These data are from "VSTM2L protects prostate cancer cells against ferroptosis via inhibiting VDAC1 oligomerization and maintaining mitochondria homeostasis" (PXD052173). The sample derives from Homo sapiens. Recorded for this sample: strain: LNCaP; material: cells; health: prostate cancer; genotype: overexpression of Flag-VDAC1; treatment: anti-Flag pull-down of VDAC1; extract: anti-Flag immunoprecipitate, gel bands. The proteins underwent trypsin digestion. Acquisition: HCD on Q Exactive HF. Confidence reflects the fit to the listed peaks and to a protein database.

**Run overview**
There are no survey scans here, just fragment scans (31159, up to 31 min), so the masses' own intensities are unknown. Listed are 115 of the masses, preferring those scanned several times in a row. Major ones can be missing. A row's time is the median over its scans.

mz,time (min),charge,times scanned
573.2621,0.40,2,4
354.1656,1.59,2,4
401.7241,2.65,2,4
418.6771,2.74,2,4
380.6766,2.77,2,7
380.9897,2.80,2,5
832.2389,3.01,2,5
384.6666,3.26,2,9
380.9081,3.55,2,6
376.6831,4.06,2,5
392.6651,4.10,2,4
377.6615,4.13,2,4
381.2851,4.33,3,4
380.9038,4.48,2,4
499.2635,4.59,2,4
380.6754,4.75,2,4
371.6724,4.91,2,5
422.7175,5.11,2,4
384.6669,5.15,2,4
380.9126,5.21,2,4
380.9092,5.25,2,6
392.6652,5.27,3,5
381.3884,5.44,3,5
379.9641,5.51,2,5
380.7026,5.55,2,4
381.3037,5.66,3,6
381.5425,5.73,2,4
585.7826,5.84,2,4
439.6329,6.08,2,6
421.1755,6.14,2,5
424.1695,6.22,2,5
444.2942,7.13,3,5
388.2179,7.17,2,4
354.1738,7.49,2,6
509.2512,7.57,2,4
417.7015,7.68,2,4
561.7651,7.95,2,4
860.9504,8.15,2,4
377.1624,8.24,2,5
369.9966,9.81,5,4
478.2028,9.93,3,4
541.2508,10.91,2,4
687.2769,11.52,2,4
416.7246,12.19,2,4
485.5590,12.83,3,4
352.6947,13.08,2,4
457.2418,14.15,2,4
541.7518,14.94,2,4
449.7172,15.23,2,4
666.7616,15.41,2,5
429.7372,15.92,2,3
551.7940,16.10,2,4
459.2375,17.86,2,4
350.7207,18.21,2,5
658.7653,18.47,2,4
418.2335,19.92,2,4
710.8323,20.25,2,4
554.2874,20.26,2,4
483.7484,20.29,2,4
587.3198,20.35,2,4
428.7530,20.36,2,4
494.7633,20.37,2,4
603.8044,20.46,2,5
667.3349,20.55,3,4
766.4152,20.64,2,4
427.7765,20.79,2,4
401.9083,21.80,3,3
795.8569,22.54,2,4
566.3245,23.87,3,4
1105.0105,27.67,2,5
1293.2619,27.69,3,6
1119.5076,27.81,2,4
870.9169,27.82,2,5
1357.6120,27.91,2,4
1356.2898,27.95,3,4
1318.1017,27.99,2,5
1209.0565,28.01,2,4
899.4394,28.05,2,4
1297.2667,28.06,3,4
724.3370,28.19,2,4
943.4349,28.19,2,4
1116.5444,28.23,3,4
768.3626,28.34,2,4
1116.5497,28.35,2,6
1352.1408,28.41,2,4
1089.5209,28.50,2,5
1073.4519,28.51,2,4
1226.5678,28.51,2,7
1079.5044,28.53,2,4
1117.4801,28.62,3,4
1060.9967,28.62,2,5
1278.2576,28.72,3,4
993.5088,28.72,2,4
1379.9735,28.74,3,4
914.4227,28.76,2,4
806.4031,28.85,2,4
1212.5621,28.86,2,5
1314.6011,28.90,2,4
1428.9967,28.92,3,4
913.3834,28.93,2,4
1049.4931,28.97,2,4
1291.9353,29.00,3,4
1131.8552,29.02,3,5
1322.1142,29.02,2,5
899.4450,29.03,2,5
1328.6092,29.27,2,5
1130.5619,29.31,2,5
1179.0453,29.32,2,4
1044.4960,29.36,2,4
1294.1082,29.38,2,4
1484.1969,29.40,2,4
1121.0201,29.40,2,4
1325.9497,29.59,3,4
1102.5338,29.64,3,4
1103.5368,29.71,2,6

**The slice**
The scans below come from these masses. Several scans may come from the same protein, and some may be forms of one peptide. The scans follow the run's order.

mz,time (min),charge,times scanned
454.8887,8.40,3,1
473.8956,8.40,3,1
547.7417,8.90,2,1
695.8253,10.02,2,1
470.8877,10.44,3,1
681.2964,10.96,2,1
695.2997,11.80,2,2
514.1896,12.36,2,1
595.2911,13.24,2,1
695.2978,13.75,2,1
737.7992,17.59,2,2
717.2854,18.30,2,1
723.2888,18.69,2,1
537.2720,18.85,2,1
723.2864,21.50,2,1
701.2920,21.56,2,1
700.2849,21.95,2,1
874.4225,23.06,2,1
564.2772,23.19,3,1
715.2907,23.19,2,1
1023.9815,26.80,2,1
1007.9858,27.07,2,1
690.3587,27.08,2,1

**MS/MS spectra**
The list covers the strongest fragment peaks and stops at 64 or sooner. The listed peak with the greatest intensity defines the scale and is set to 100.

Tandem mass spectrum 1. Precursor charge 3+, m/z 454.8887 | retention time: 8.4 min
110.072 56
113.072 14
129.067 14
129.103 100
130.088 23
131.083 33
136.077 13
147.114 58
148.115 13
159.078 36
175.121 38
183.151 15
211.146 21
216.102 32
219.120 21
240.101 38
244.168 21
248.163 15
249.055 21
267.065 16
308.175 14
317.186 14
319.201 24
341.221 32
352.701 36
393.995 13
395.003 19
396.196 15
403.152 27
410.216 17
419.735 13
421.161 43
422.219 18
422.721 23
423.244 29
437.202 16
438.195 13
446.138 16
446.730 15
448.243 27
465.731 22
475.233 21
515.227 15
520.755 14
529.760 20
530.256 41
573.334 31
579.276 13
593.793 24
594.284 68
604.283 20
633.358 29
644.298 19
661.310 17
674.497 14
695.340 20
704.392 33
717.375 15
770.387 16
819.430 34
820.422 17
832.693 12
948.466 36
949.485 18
Peptide call: ASQQEDAGKEATK
Certainty: secure, 99%
Fragment matches:
147.114 y1
248.163 y2
319.201 y3
448.243 y4
633.358 y6
317.186 y6²⁺
704.392 y7
352.701 y7²⁺
819.430 y8
410.216 y8²⁺
948.466 y9
159.078 b2
129.103 y1-H2O
130.088 y1-NH3
308.175 y6-H2O²⁺
465.731 y9-H2O²⁺
529.760 y10-H2O²⁺
530.256 y10-NH3²⁺
593.793 y11-H2O²⁺
594.284 y11-NH3²⁺
131.083 a2
148.115 y1 iso1

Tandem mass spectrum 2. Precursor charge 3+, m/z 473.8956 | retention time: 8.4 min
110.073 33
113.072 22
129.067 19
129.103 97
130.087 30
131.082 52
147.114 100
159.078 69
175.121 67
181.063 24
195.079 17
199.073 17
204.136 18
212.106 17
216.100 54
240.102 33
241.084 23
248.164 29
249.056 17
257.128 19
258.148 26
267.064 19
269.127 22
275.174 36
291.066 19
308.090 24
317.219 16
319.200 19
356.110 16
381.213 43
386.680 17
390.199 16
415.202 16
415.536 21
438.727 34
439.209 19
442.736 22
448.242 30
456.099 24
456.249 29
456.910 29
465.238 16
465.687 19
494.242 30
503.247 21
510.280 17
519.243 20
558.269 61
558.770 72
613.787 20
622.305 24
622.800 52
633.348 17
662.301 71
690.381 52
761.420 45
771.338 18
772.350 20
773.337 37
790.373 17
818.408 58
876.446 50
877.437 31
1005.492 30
Compared with scan 1, the neutral mass is about 57.02 Da heavier. The peaks in common include that scan's b2, y1, y2, y3 and y4. Moved by the same mass, divided by the ion's charge: that scan's y6 to 690.381, y7 to 761.420, y7²⁺ to 381.213, y8 to 876.446, y8²⁺ to 438.727.
Peptide call: ASQQEDAGK[Carbamidomethyl]EATK
Certainty: favoured, 65%
Other contenders: ASQQEDAGKE[Carbamidomethyl]ATK (outside chance, 5%)
Localization is not certain.
Fragment matches (best match):
147.114 y1
248.164 y2
319.200 y3
448.242 y4
690.381 y6
761.420 y7
381.213 y7²⁺
876.446 y8
438.727 y8²⁺
1005.492 y9
503.247 y9²⁺
159.078 b2
415.202 b4
129.103 y1-H2O
130.087 y1-NH3
494.242 y9-H2O²⁺
558.269 y10-H2O²⁺
558.770 y10-NH3²⁺
622.305 y11-H2O²⁺
622.800 y11-NH3²⁺
269.127 b3-H2O
131.082 a2
129.067 int AG
216.100 int SQ
257.128 int QQ

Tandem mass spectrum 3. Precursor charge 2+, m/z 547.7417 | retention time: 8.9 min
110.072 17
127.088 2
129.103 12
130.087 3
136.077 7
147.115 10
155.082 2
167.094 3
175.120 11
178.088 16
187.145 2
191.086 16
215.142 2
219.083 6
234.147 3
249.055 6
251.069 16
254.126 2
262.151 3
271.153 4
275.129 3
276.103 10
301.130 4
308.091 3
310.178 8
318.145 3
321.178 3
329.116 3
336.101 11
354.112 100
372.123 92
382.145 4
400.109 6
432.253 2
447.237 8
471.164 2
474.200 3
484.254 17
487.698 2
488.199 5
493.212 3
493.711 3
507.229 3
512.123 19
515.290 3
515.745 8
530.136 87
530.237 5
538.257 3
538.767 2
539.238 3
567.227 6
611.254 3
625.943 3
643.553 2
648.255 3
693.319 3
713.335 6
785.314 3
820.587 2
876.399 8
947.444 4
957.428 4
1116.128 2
Peptide call: M[Oxidation]AYEHHYK
Certainty: probable, 85%
Fragment matches:
147.115 y1
310.178 y2
447.237 y3
713.335 y5
876.399 y6
947.444 y7
219.083 b2
382.145 b3
648.255 b5
785.314 b6
129.103 y1-H2O
130.087 y1-NH3
155.082 b2-CH4SO
318.145 b3-CH4SO
191.086 a2
515.745 precursor-CH4SO²⁺
539.238 precursor-NH3²⁺
110.072 imm. H
136.077 imm. Y

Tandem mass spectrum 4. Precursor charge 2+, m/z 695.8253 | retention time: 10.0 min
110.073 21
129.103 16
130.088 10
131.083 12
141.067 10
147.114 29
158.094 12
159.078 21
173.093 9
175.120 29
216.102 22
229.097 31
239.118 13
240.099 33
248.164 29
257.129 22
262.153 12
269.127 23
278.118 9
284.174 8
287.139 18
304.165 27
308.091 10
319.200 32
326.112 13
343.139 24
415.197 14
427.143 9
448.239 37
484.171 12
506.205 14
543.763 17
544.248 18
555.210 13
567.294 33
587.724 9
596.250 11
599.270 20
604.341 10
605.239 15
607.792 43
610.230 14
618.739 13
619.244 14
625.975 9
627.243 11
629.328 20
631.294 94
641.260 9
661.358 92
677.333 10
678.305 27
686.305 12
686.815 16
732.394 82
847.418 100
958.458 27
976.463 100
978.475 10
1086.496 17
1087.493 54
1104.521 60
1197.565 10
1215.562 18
Against scan 1, this peptide measures about 27.99 Da heavier. The peaks in common include that scan's b2, y1, y2, y3 and y4. Moved by the same mass: that scan's y6 to 661.358, y7 to 732.394, y8 to 847.418, y9 to 976.463.
Peptide call: ASQQEDAGK[Formyl]EATK
Certainty: probable, 90%
Fragment matches:
147.114 y1
248.164 y2
319.200 y3
448.239 y4
604.341 y5
661.358 y6
732.394 y7
847.418 y8
976.463 y9
1104.521 y10
159.078 b2
287.139 b3
415.197 b4
129.103 y1-H2O
130.088 y1-NH3
958.458 y9-H2O
1086.496 y10-H2O
1087.493 y10-NH3
543.763 y10-H2O²⁺
544.248 y10-NH3²⁺
1215.562 y11-NH3
607.792 y11-H2O²⁺
141.067 b2-H2O
269.127 b3-H2O
641.260 b6-H2O
131.083 a2
686.815 precursor-H2O²⁺
173.093 int AT
216.102 int SQ
257.129 int QQ

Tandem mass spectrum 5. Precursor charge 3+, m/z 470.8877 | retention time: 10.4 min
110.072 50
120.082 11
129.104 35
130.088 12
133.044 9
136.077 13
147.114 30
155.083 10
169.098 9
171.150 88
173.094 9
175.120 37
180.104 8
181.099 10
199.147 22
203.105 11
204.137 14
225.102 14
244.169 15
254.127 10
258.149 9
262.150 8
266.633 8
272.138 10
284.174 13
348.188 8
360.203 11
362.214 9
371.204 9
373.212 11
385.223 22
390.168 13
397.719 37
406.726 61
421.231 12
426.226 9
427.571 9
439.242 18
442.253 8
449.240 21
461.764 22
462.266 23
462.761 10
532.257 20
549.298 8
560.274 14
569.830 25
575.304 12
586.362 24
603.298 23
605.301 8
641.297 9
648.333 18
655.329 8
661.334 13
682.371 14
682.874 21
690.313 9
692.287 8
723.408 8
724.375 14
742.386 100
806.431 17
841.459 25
Peptide call: RDLM[Oxidation]AC[Carbamidomethyl]AQTGSGK
Certainty: secure, 99%
Fragment matches:
147.114 y1
204.137 y2
348.188 y4
449.240 y5
648.333 y7
272.138 b2
385.223 b3
532.257 b4
266.633 b4²⁺
603.298 b5
129.104 y1-H2O
130.088 y1-NH3
560.274 y6-NH3
254.127 b2-H2O
575.304 a5
133.044 imm. C(cam)

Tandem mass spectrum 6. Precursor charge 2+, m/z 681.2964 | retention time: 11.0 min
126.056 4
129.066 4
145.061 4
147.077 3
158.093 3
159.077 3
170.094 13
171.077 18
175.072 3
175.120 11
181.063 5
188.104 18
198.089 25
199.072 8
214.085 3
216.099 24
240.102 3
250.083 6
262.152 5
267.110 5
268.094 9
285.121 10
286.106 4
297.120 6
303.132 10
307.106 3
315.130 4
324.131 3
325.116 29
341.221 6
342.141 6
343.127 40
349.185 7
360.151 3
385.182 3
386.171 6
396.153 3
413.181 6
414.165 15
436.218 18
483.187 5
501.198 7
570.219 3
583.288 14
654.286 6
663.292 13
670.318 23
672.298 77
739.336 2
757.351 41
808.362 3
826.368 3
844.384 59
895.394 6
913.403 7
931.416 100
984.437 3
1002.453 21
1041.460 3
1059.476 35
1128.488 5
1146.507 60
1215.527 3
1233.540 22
Peptide call: QSSGASSSSFSSSR
Certainty: secure, 99%
Fragment matches:
175.120 y1
262.152 y2
349.185 y3
436.218 y4
583.288 y5
670.318 y6
757.351 y7
844.384 y8
931.416 y9
1002.453 y10
1059.476 y11
1146.507 y12
1233.540 y13
216.099 b2
303.132 b3
360.151 b4
158.093 y1-NH3
739.336 y7-H2O
826.368 y8-H2O
913.403 y9-H2O
984.437 y10-H2O
1041.460 y11-H2O
1128.488 y12-H2O
1215.527 y13-H2O
198.089 b2-H2O
199.072 b2-NH3
285.121 b3-H2O
286.106 b3-NH3
342.141 b4-H2O
343.127 b4-NH3
413.181 b5-H2O
414.165 b5-NH3
501.198 b6-NH3
188.104 a2
672.298 precursor-H2O²⁺
129.066 int GA
145.061 int SG
147.077 int SS-CO
159.077 int AS
175.072 int SS

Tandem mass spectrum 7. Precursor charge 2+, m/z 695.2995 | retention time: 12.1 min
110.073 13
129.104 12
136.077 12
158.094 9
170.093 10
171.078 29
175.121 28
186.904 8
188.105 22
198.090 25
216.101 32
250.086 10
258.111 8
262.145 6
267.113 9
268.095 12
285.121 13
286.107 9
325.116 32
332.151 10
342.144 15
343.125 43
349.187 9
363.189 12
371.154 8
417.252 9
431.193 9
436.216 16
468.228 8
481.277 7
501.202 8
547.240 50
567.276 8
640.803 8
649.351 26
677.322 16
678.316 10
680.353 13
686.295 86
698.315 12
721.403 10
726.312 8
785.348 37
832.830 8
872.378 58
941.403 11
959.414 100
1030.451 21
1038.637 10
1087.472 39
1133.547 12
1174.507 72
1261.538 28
Relative to scan 6, this peptide measures about 28.01 Da heavier. Shared peaks include scan 6's b2, y1, y3 and y4. Shifted by that mass: scan 6's y6 to 698.315, y7 to 785.348, y8 to 872.378, y9 to 959.414, y10 to 1030.451.
Peptide call: QSSGASSSS[Formyl]FSSSR
Certainty: favoured, 80%
Fragment matches:
175.121 y1
349.187 y3
436.216 y4
698.315 y6
785.348 y7
872.378 y8
959.414 y9
1030.451 y10
1087.472 y11
1174.507 y12
1261.538 y13
216.101 b2
431.193 b5
158.094 y1-NH3
941.403 y9-H2O
198.090 b2-H2O
285.121 b3-H2O
286.107 b3-NH3
342.144 b4-H2O
343.125 b4-NH3
501.202 b6-NH3
188.105 a2
686.295 precursor-H2O²⁺

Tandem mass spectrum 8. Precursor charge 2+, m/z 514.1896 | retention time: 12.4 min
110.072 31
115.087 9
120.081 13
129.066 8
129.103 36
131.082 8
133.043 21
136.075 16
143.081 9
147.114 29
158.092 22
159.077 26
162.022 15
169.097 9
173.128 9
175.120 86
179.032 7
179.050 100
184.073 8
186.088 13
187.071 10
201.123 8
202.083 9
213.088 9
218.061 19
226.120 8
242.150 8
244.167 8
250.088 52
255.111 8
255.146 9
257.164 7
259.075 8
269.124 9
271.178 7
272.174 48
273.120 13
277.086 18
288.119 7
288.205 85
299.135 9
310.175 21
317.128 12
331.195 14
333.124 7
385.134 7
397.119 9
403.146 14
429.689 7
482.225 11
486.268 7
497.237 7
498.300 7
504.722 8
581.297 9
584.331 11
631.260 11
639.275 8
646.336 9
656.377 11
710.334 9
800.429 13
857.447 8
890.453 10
Peptide call: TGEDVEM[Oxidation]AC[Carbamidomethyl]
Certainty: secure, 99%
Fragment matches:
179.050 y1
250.088 y2
397.119 y3
159.077 b2
288.119 b3
403.146 b4
631.260 b6
333.124 y3-CH4SO
385.134 b4-H2O
131.082 a2
133.043 imm. C(cam)

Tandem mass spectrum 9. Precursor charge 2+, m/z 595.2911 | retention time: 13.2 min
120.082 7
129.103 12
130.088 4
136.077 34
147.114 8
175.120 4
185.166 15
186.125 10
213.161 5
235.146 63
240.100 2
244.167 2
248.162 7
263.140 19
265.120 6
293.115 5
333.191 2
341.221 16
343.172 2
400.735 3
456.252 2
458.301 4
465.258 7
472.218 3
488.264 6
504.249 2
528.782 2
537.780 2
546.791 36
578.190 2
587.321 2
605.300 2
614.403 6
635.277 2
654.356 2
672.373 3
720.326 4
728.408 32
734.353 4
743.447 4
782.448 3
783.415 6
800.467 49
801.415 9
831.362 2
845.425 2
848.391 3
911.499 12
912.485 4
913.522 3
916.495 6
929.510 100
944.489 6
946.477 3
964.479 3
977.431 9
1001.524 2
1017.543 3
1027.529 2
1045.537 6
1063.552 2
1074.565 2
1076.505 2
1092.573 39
Peptide call: IVEQDTM[Dioxidation]PPK
Certainty: uncertain, 40%
Fragment matches:
147.114 y1
244.167 y2
341.221 y3
504.249 y4
605.300 y5
720.326 y6
848.391 y7
977.431 y8
1076.505 y9
213.161 b2
129.103 y1-H2O
130.088 y1-NH3
831.362 b7-H2O
185.166 a2

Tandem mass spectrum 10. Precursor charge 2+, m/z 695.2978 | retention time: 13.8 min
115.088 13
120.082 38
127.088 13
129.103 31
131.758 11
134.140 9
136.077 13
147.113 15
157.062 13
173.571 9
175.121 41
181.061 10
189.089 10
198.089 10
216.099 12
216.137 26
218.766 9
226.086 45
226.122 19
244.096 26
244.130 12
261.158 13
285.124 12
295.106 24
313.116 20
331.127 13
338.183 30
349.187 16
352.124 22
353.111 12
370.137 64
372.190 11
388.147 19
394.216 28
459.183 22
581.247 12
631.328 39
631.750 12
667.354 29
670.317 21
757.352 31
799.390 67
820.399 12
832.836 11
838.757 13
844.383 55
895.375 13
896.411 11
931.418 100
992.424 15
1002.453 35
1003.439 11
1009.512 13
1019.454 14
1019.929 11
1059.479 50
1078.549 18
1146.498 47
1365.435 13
Compared with scan 6, this peptide measures about 28.00 Da heavier. Shared peaks include scan 6's y3, y6, y7, y8, y9, y10, y11 and y12. Shifted by that mass: scan 6's b2 to 244.096, b3 to 331.127, b4 to 388.147.
Peptide call: [Formyl]-QSSGASSSSFSSSR
Certainty: probable, 90%
Fragment matches:
175.121 y1
349.187 y3
670.317 y6
757.352 y7
844.383 y8
931.418 y9
1002.453 y10
1059.479 y11
1146.498 y12
157.062 b1
244.096 b2
331.127 b3
388.147 b4
459.183 b5
226.086 b2-H2O
313.116 b3-H2O
370.137 b4-H2O
216.099 a2
120.082 imm. F

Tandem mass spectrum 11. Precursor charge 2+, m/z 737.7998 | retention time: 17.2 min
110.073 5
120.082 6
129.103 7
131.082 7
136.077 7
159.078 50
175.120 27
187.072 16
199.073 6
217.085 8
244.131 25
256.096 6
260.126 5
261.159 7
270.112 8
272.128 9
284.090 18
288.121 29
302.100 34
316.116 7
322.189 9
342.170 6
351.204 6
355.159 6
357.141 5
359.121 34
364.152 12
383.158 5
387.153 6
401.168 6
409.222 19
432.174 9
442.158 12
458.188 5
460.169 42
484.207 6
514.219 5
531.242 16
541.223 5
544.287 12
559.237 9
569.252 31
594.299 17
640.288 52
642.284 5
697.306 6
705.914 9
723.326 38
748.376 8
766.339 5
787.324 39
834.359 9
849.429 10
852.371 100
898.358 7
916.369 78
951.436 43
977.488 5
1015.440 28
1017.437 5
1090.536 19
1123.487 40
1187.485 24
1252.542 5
Peptide call: TGED[Carbamidomethyl]VEM[Oxidation]AC[Carbamidomethyl]SFR
Certainty: probable, 90%
Fragment matches:
175.120 y1
322.189 y2
409.222 y3
569.252 y4
640.288 y5
787.324 y6
916.369 y7
1015.440 y8
1187.485 y9
159.078 b2
288.121 b3
460.169 b4
559.237 b5
723.326 y6-CH4SO
852.371 y7-CH4SO
898.358 y7-H2O
951.436 y8-CH4SO
1123.487 y9-CH4SO
270.112 b3-H2O
442.158 b4-H2O
541.223 b5-H2O
131.082 a2
260.126 a3
432.174 a4
531.242 a5
187.072 int GE
244.131 int D[Carbamidomethyl]V-CO
272.128 int D[Carbamidomethyl]V
284.090 int ED[Carbamidomethyl]-H2O
302.100 int ED[Carbamidomethyl]
359.121 int GED[Carbamidomethyl]
383.158 int ED[Carbamidomethyl]V-H2O
401.168 int ED[Carbamidomethyl]V
458.188 int GED[Carbamidomethyl]V
120.082 imm. F

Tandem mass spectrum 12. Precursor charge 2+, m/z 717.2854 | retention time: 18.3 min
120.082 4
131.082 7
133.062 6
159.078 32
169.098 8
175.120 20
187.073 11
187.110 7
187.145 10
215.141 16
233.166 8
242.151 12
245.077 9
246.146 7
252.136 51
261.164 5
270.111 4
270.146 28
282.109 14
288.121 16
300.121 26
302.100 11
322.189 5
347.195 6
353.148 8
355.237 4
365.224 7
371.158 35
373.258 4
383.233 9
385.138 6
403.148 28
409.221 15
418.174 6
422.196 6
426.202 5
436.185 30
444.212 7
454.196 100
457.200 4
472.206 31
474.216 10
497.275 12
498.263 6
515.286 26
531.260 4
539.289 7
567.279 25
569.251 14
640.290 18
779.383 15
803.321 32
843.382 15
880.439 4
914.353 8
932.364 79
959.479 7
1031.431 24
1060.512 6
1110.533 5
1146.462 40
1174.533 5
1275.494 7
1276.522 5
Relative to scan 11, the neutral mass is about 41.03 Da lighter. The peaks in common include that scan's b2, b3, y1, y2, y3, y4 and y5. Shifted by that mass: scan 11's y9 to 1146.462.
Peptide call: TGEDVEM[Dioxidation]AC[Carbamidomethyl]SFR
Certainty: probable, 90%
Fragment matches:
175.120 y1
322.189 y2
409.221 y3
569.251 y4
640.290 y5
803.321 y6
932.364 y7
1031.431 y8
1146.462 y9
1275.494 y10
159.078 b2
288.121 b3
403.148 b4
914.353 y7-H2O
270.111 b3-H2O
385.138 b4-H2O
131.082 a2
302.100 int GED
120.082 imm. F

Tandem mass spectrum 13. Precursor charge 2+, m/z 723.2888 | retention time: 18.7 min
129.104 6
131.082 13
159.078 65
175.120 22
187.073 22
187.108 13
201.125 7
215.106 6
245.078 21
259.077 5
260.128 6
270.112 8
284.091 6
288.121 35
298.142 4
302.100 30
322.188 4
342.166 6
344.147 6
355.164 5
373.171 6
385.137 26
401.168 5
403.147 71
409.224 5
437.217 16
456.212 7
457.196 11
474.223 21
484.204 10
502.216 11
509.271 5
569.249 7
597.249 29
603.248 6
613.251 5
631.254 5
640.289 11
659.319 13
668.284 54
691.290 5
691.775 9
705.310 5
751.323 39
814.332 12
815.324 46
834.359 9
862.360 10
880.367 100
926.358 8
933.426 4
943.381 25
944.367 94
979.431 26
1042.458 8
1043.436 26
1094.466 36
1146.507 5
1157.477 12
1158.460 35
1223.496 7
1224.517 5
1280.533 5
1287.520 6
Against scan 11, this peptide measures about 29.02 Da lighter. Recurring here: that scan's b2, b3, y1 and y2. Moved by the same mass: that scan's y9 to 1158.460.
Peptide call: TGEDVEM[Oxidation]AC[Carbamidomethyl]S[Formyl]FR
Certainty: probable, 90%
Fragment matches:
175.120 y1
322.188 y2
437.217 y3
597.249 y4
668.284 y5
815.324 y6
944.367 y7
1043.436 y8
1158.460 y9
1287.520 y10
159.078 b2
288.121 b3
403.147 b4
502.216 b5
631.254 b6
751.323 y6-CH4SO
880.367 y7-CH4SO
926.358 y7-H2O
979.431 y8-CH4SO
1094.466 y9-CH4SO
1280.533 y11-CH4SO
270.112 b3-H2O
385.137 b4-H2O
484.204 b5-H2O
613.251 b6-H2O
131.082 a2
260.128 a3
474.223 a5
691.290 precursor-CH4SO²⁺
187.073 int GE
187.108 int DV-CO
215.106 int DV
245.078 int ED
284.091 int GED-H2O
302.100 int GED
344.147 int EDV
401.168 int GEDV

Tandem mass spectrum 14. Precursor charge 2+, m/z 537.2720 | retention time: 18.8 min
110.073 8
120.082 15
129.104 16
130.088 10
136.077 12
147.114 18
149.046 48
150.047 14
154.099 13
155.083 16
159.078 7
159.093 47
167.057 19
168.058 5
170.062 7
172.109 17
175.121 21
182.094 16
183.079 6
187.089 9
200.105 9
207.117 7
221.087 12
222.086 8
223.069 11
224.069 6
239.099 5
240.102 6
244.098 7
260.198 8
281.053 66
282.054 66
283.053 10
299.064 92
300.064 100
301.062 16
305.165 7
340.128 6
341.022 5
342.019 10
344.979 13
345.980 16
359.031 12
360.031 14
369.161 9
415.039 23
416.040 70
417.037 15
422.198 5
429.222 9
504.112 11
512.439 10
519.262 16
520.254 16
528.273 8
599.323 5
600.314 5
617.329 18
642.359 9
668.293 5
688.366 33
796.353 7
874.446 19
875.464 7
Peptide call: QAWAS[Formyl]NQLK
Certainty: probable, 85%
Fragment matches:
147.114 y1
260.198 y2
617.329 y5
688.366 y6
874.446 y7
200.105 b2
129.104 y1-H2O
130.088 y1-NH3
599.323 y5-H2O
182.094 b2-H2O
183.079 b2-NH3
369.161 b3-NH3
172.109 a2
528.273 precursor-H2O²⁺
159.093 imm. W

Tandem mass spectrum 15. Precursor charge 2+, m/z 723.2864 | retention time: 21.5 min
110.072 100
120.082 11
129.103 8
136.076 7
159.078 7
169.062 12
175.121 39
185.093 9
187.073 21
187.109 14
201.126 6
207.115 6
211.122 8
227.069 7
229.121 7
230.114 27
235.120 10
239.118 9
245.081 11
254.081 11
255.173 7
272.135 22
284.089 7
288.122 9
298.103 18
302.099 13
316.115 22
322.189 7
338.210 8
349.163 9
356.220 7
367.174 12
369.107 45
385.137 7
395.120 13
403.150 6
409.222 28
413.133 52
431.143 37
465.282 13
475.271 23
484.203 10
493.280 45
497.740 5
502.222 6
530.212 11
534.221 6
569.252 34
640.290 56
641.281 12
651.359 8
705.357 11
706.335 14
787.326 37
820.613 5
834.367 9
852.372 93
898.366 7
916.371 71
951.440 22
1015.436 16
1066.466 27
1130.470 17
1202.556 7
Relative to scan 11, the neutral mass is about 29.03 Da lighter. The peaks in common include scan 11's y1, y2, y3, y4, y5, y6, y7 and y8. Moved by the same mass: scan 11's b4 to 431.143, b5 to 530.212.
Peptide call: [Formyl]-TGEDVEM[Oxidation]AC[Carbamidomethyl]SFR
Certainty: favoured, 75%
Other contenders: T[Formyl]GEDVEM[Oxidation]AC[Carbamidomethyl]SFR (outside chance, 10%)
Localization is not certain.
Fragment matches (best match):
175.121 y1
322.189 y2
409.222 y3
569.252 y4
640.290 y5
787.326 y6
916.371 y7
1015.436 y8
1130.470 y9
187.073 b2
316.115 b3
431.143 b4
530.212 b5
852.372 y7-CH4SO
898.366 y7-H2O
951.440 y8-CH4SO
1066.466 y9-CH4SO
169.062 b2-H2O
298.103 b3-H2O
413.133 b4-H2O
159.078 a2
288.122 a3
403.150 a4
201.126 int VE-CO
227.069 int ED-H2O
229.121 int VE
245.081 int ED
284.089 int GED-H2O
302.099 int GED
120.082 imm. F

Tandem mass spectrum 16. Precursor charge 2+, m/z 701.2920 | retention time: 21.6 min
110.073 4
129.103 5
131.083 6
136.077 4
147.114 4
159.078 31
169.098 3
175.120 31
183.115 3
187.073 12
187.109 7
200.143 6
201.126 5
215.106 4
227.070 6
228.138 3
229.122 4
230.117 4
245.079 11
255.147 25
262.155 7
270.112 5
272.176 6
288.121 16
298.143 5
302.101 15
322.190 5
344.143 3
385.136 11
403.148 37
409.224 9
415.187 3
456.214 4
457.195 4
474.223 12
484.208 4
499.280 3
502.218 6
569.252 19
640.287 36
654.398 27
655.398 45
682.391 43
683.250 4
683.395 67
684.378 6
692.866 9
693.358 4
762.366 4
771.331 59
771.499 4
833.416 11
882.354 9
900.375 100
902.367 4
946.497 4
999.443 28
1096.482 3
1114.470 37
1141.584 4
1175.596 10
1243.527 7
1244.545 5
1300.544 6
Against scan 12, the neutral mass is about 31.99 Da lighter. The peaks in common include that scan's b2, b3, b4, y1, y2, y3, y4 and y5. Shifted by that mass: scan 12's y6 to 771.331, y7 to 900.375, y8 to 999.443, y9 to 1114.470, y10 to 1243.527.
Peptide call: TGEDVEMAC[Carbamidomethyl]SFR
Certainty: secure, 99%
Fragment matches:
175.120 y1
322.190 y2
409.224 y3
569.252 y4
640.287 y5
771.331 y6
900.375 y7
999.443 y8
1114.470 y9
1243.527 y10
1300.544 y11
159.078 b2
288.121 b3
403.148 b4
502.218 b5
882.354 y7-H2O
270.112 b3-H2O
385.136 b4-H2O
484.208 b5-H2O
131.083 a2
474.223 a5
187.073 int GE
187.109 int DV-CO
215.106 int DV
245.079 int ED
302.101 int GED

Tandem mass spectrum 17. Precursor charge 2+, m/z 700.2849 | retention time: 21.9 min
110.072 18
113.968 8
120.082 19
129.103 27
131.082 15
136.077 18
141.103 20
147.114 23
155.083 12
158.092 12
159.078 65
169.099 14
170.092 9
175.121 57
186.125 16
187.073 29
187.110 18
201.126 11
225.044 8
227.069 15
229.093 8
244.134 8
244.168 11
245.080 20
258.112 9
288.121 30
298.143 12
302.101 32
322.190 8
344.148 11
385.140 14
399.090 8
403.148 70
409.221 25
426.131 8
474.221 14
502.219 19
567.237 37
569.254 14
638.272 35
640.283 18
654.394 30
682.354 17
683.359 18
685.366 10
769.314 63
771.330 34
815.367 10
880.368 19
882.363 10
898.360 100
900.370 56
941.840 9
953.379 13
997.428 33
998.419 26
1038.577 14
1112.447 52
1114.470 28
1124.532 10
Compared with scan 11, this peptide measures about 75.03 Da lighter. The peaks in common include scan 11's b2, b3, y1, y2, y3, y4 and y5. Shifted by that mass: scan 11's y9 to 1112.447.
Peptide call: TGEDVE[Dehydrated]M[Oxidation]AC[Carbamidomethyl]SFR
Certainty: favoured, 80%
Fragment matches:
175.121 y1
322.190 y2
409.221 y3
569.254 y4
640.283 y5
898.360 y7
997.428 y8
1112.447 y9
159.078 b2
288.121 b3
403.148 b4
502.219 b5
158.092 y1-NH3
769.314 y6-H2O
385.140 b4-H2O
131.082 a2
474.221 a5
187.073 int GE
227.069 int ED-H2O
245.080 int ED
302.101 int GED
344.148 int EDV
120.082 imm. F

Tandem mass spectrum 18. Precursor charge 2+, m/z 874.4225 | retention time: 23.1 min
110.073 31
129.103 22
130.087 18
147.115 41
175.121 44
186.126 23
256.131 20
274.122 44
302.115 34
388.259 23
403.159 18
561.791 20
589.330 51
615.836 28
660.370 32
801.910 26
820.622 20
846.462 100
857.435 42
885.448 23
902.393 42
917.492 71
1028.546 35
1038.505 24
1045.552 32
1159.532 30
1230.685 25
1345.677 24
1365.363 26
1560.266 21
Peptide call: DWTDK[Carbamidomethyl]QAWASNQLK
Certainty: favoured, 70%
Fragment matches:
147.115 y1
388.259 y3
589.330 y5
660.370 y6
846.462 y7
917.492 y8
1045.552 y9
1230.685 y10
615.836 y10²⁺
1345.677 y11
302.115 b2
403.159 b3
902.393 b7
1159.532 b9
129.103 y1-H2O
130.087 y1-NH3
274.122 a2

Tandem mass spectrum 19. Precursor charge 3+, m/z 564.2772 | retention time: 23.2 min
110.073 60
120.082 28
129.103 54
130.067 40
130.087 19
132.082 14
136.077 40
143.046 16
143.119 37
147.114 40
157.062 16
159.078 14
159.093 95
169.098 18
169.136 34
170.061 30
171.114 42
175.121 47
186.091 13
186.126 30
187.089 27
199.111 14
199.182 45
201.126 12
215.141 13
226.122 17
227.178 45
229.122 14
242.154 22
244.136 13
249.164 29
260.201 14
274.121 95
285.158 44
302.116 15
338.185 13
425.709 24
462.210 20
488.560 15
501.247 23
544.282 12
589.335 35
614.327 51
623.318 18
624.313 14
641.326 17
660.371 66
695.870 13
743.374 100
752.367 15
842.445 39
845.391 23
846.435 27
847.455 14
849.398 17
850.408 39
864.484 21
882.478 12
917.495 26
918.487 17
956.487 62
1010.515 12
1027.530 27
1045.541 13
Peptide call: DWTDKQAWASNQLK
Certainty: secure, 99%
Fragment matches:
147.114 y1
260.201 y2
589.335 y5
660.371 y6
846.435 y7
917.495 y8
1045.541 y9
302.116 b2
845.391 b7
129.103 y1-H2O
130.087 y1-NH3
1027.530 y9-H2O
274.121 a2
159.093 imm. W
Further peaks fit a co-eluting peptide: VANVELYYR (2+), giving b2 171.114, y1 175.121, b3 285.158, y2 338.185, y3 501.247, y5 743.374, y6 842.445, y7 956.487

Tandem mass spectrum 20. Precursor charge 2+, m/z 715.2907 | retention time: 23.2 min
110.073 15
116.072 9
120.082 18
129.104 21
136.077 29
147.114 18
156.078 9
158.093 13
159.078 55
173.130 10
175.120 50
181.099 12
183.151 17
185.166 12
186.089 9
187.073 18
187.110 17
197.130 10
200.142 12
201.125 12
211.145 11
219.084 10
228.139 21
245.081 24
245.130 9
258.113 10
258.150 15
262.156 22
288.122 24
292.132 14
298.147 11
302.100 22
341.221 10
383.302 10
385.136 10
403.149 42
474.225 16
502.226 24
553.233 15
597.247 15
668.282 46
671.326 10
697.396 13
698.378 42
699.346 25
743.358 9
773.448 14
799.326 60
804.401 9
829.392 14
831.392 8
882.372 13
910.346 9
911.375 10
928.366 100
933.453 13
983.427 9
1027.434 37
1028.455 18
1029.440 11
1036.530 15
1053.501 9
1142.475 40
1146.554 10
Compared with scan 13, the neutral mass is about 16.00 Da lighter. Recurring here: that scan's b2, b3, b4, b5, y1, y4 and y5. Moved by the same mass: that scan's y6 to 799.326, y7 to 928.366, y8 to 1027.434, y9 to 1142.475.
Peptide call: TGEDVEMAC[Carbamidomethyl]S[Formyl]FR
Certainty: probable, 90%
Fragment matches:
175.120 y1
597.247 y4
668.282 y5
799.326 y6
928.366 y7
1027.434 y8
1142.475 y9
159.078 b2
288.122 b3
403.149 b4
502.226 b5
158.093 y1-NH3
910.346 y7-H2O
385.136 b4-H2O
474.225 a5
187.073 int GE
302.100 int GED
120.082 imm. F

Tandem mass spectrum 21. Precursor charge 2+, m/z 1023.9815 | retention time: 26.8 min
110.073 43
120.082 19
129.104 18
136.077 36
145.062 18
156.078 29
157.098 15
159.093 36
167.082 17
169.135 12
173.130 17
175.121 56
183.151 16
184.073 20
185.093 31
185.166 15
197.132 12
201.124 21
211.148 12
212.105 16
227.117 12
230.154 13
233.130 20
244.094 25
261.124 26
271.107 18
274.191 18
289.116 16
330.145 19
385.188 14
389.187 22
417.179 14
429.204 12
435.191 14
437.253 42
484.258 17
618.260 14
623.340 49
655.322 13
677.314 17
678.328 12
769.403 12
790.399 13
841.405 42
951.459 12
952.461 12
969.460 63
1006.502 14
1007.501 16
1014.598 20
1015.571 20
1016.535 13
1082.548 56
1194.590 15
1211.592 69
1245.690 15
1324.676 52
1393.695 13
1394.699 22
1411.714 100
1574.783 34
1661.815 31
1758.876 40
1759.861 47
Peptide call: GSGSPSYSLEIQW[Dioxidation]WYVR
Certainty: favoured, 70%
Other contenders: GSGSPSYSLEIQWW[Dioxidation]YVR (outside chance, 20%)
Localization is not certain.
Fragment matches (best match):
175.121 y1
274.191 y2
437.253 y3
623.340 y4
841.405 y5
969.460 y6
1082.548 y7
1211.592 y8
1324.676 y9
1411.714 y10
1574.783 y11
1661.815 y12
1758.876 y13
145.062 b2
289.116 b4
1194.590 y8-NH3
1393.695 y10-H2O
1394.699 y10-NH3
184.073 b3-H2O
271.107 b4-H2O
618.260 b7-H2O
261.124 a4
157.098 int SP-CO
167.082 int SP-H2O
173.130 int SL-CO
185.093 int SP
201.124 int SL
435.191 int SPSY
136.077 imm. Y
159.093 imm. W

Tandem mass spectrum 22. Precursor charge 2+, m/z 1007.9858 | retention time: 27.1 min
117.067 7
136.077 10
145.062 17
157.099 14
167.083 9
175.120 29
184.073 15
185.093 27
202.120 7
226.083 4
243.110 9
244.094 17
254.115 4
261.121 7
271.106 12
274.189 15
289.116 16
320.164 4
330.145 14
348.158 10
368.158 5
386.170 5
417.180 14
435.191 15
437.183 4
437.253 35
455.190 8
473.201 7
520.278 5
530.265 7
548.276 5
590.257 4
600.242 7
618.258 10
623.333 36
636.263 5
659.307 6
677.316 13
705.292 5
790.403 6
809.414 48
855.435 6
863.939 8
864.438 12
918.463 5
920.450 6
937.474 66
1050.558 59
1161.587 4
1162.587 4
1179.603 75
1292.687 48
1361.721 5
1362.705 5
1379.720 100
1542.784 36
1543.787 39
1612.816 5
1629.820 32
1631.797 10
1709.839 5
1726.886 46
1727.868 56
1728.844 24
Peptide call: GSGSPSYSLEIQWWYVR
Certainty: secure, 99%
Fragment matches:
175.120 y1
274.189 y2
437.253 y3
623.333 y4
809.414 y5
937.474 y6
1050.558 y7
1179.603 y8
1292.687 y9
1379.720 y10
1542.784 y11
1629.820 y12
1726.886 y13
863.939 y13²⁺
145.062 b2
289.116 b4
386.170 b5
473.201 b6
636.263 b7
920.450 y6-NH3
1161.587 y8-H2O
1361.721 y10-H2O
1362.705 y10-NH3
1709.839 y13-NH3
184.073 b3-H2O
271.106 b4-H2O
368.158 b5-H2O
455.190 b6-H2O
618.258 b7-H2O
705.292 b8-H2O
117.067 a2
261.121 a4
157.099 int SP-CO
167.083 int SP-H2O
185.093 int SP
330.145 int PSY-H2O
348.158 int PSY
435.191 int SPSY
548.276 int PSYSL
677.316 int PSYSLE
136.077 imm. Y
864.438 y13²⁺ iso1
1162.587 y8-H2O iso1
1543.787 y11 iso1

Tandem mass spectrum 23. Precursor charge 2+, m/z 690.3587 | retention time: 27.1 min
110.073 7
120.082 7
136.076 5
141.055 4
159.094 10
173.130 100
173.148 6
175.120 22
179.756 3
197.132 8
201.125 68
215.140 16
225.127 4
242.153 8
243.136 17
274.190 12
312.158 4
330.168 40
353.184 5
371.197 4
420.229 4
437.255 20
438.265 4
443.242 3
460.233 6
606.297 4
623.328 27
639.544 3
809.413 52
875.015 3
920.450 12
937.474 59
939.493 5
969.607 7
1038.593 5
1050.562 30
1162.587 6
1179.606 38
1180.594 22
Compared with scan 22, the neutral mass is about 635.25 Da lighter. Recurring here: that scan's y1, y2, y3, y4, y5, y6, y7 and y8.
Peptide call: SLEIQWWYVR
Certainty: secure, 99%
Fragment matches:
175.120 y1
274.190 y2
437.255 y3
623.328 y4
809.413 y5
937.474 y6
1050.562 y7
1179.606 y8
201.125 b2
330.168 b3
420.229 y3-NH3
920.450 y6-NH3
1162.587 y8-NH3
312.158 b3-H2O
173.130 a2
215.140 int LE-CO
225.127 int LE-H2O
242.153 int IQ
243.136 int LE
353.184 int EIQ-H2O
371.197 int EIQ
136.076 imm. Y
159.094 imm. W

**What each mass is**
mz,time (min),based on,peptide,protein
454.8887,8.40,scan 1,ASQQEDAGKEATK,VSTM2L
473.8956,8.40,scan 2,ASQQEDAGK[Carbamidomethyl]EATK (uncertain),"VSTM2L, if the peptide is right"
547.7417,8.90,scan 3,M[Oxidation]AYEHHYK,DDX3X (or a close relative)
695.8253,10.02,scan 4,ASQQEDAGK[Formyl]EATK,VSTM2L
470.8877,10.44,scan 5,RDLM[Oxidation]AC[Carbamidomethyl]AQTGSGK,DDX3X (or a close relative)
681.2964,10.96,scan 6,QSSGASSSSFSSSR,DDX3X
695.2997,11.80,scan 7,QSSGASSSS[Formyl]FSSSR (uncertain),"DDX3X, if the peptide is right"
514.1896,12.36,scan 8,TGEDVEM[Oxidation]AC[Carbamidomethyl],VSTM2L
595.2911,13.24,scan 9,IVEQDTM[Dioxidation]PPK (only a guess),"DDX3X (or a close relative), if the peptide is right"
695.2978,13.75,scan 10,[Formyl]-QSSGASSSSFSSSR,DDX3X
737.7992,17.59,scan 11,TGED[Carbamidomethyl]VEM[Oxidation]AC[Carbamidomethyl]SFR,VSTM2L
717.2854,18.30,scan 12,TGEDVEM[Dioxidation]AC[Carbamidomethyl]SFR,VSTM2L
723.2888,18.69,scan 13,TGEDVEM[Oxidation]AC[Carbamidomethyl]S[Formyl]FR,VSTM2L
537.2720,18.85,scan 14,QAWAS[Formyl]NQLK,VSTM2L
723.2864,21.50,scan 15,[Formyl]-TGEDVEM[Oxidation]AC[Carbamidomethyl]SFR (site uncertain),VSTM2L
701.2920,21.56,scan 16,TGEDVEMAC[Carbamidomethyl]SFR,VSTM2L
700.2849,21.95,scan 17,TGEDVE[Dehydrated]M[Oxidation]AC[Carbamidomethyl]SFR (uncertain),"VSTM2L, if the peptide is right"
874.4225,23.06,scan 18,DWTDK[Carbamidomethyl]QAWASNQLK (uncertain),"VSTM2L, if the peptide is right"
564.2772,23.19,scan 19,DWTDKQAWASNQLK,VSTM2L
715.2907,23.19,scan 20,TGEDVEMAC[Carbamidomethyl]S[Formyl]FR,VSTM2L
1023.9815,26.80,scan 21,GSGSPSYSLEIQW[Dioxidation]WYVR (site uncertain),VSTM2L
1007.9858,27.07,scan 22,GSGSPSYSLEIQWWYVR,VSTM2L
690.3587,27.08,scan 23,SLEIQWWYVR,VSTM2L

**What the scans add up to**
- Scans 1, 4, 8, 11, 12, 13, 14, 15, 16, 19, 20, 21, 22 and 23: 7 peptides of V-set and transmembrane domain-containing protein 2-like protein (VSTM2L, Q96N03). These scans cover residues 54-82 and 86-112 of its 204 residues. Scans 2, 17 and 18 may belong here too.
- Scans 3, 5, 6 and 10: 3 peptides of ATP-dependent RNA helicase DDX3X (DDX3X, O00571). These scans cover residues 218-230, 574-581 and 604-617 of its 662 residues. 2 of the peptides could also come from a close relative. Scans 7 and 9 may belong here too.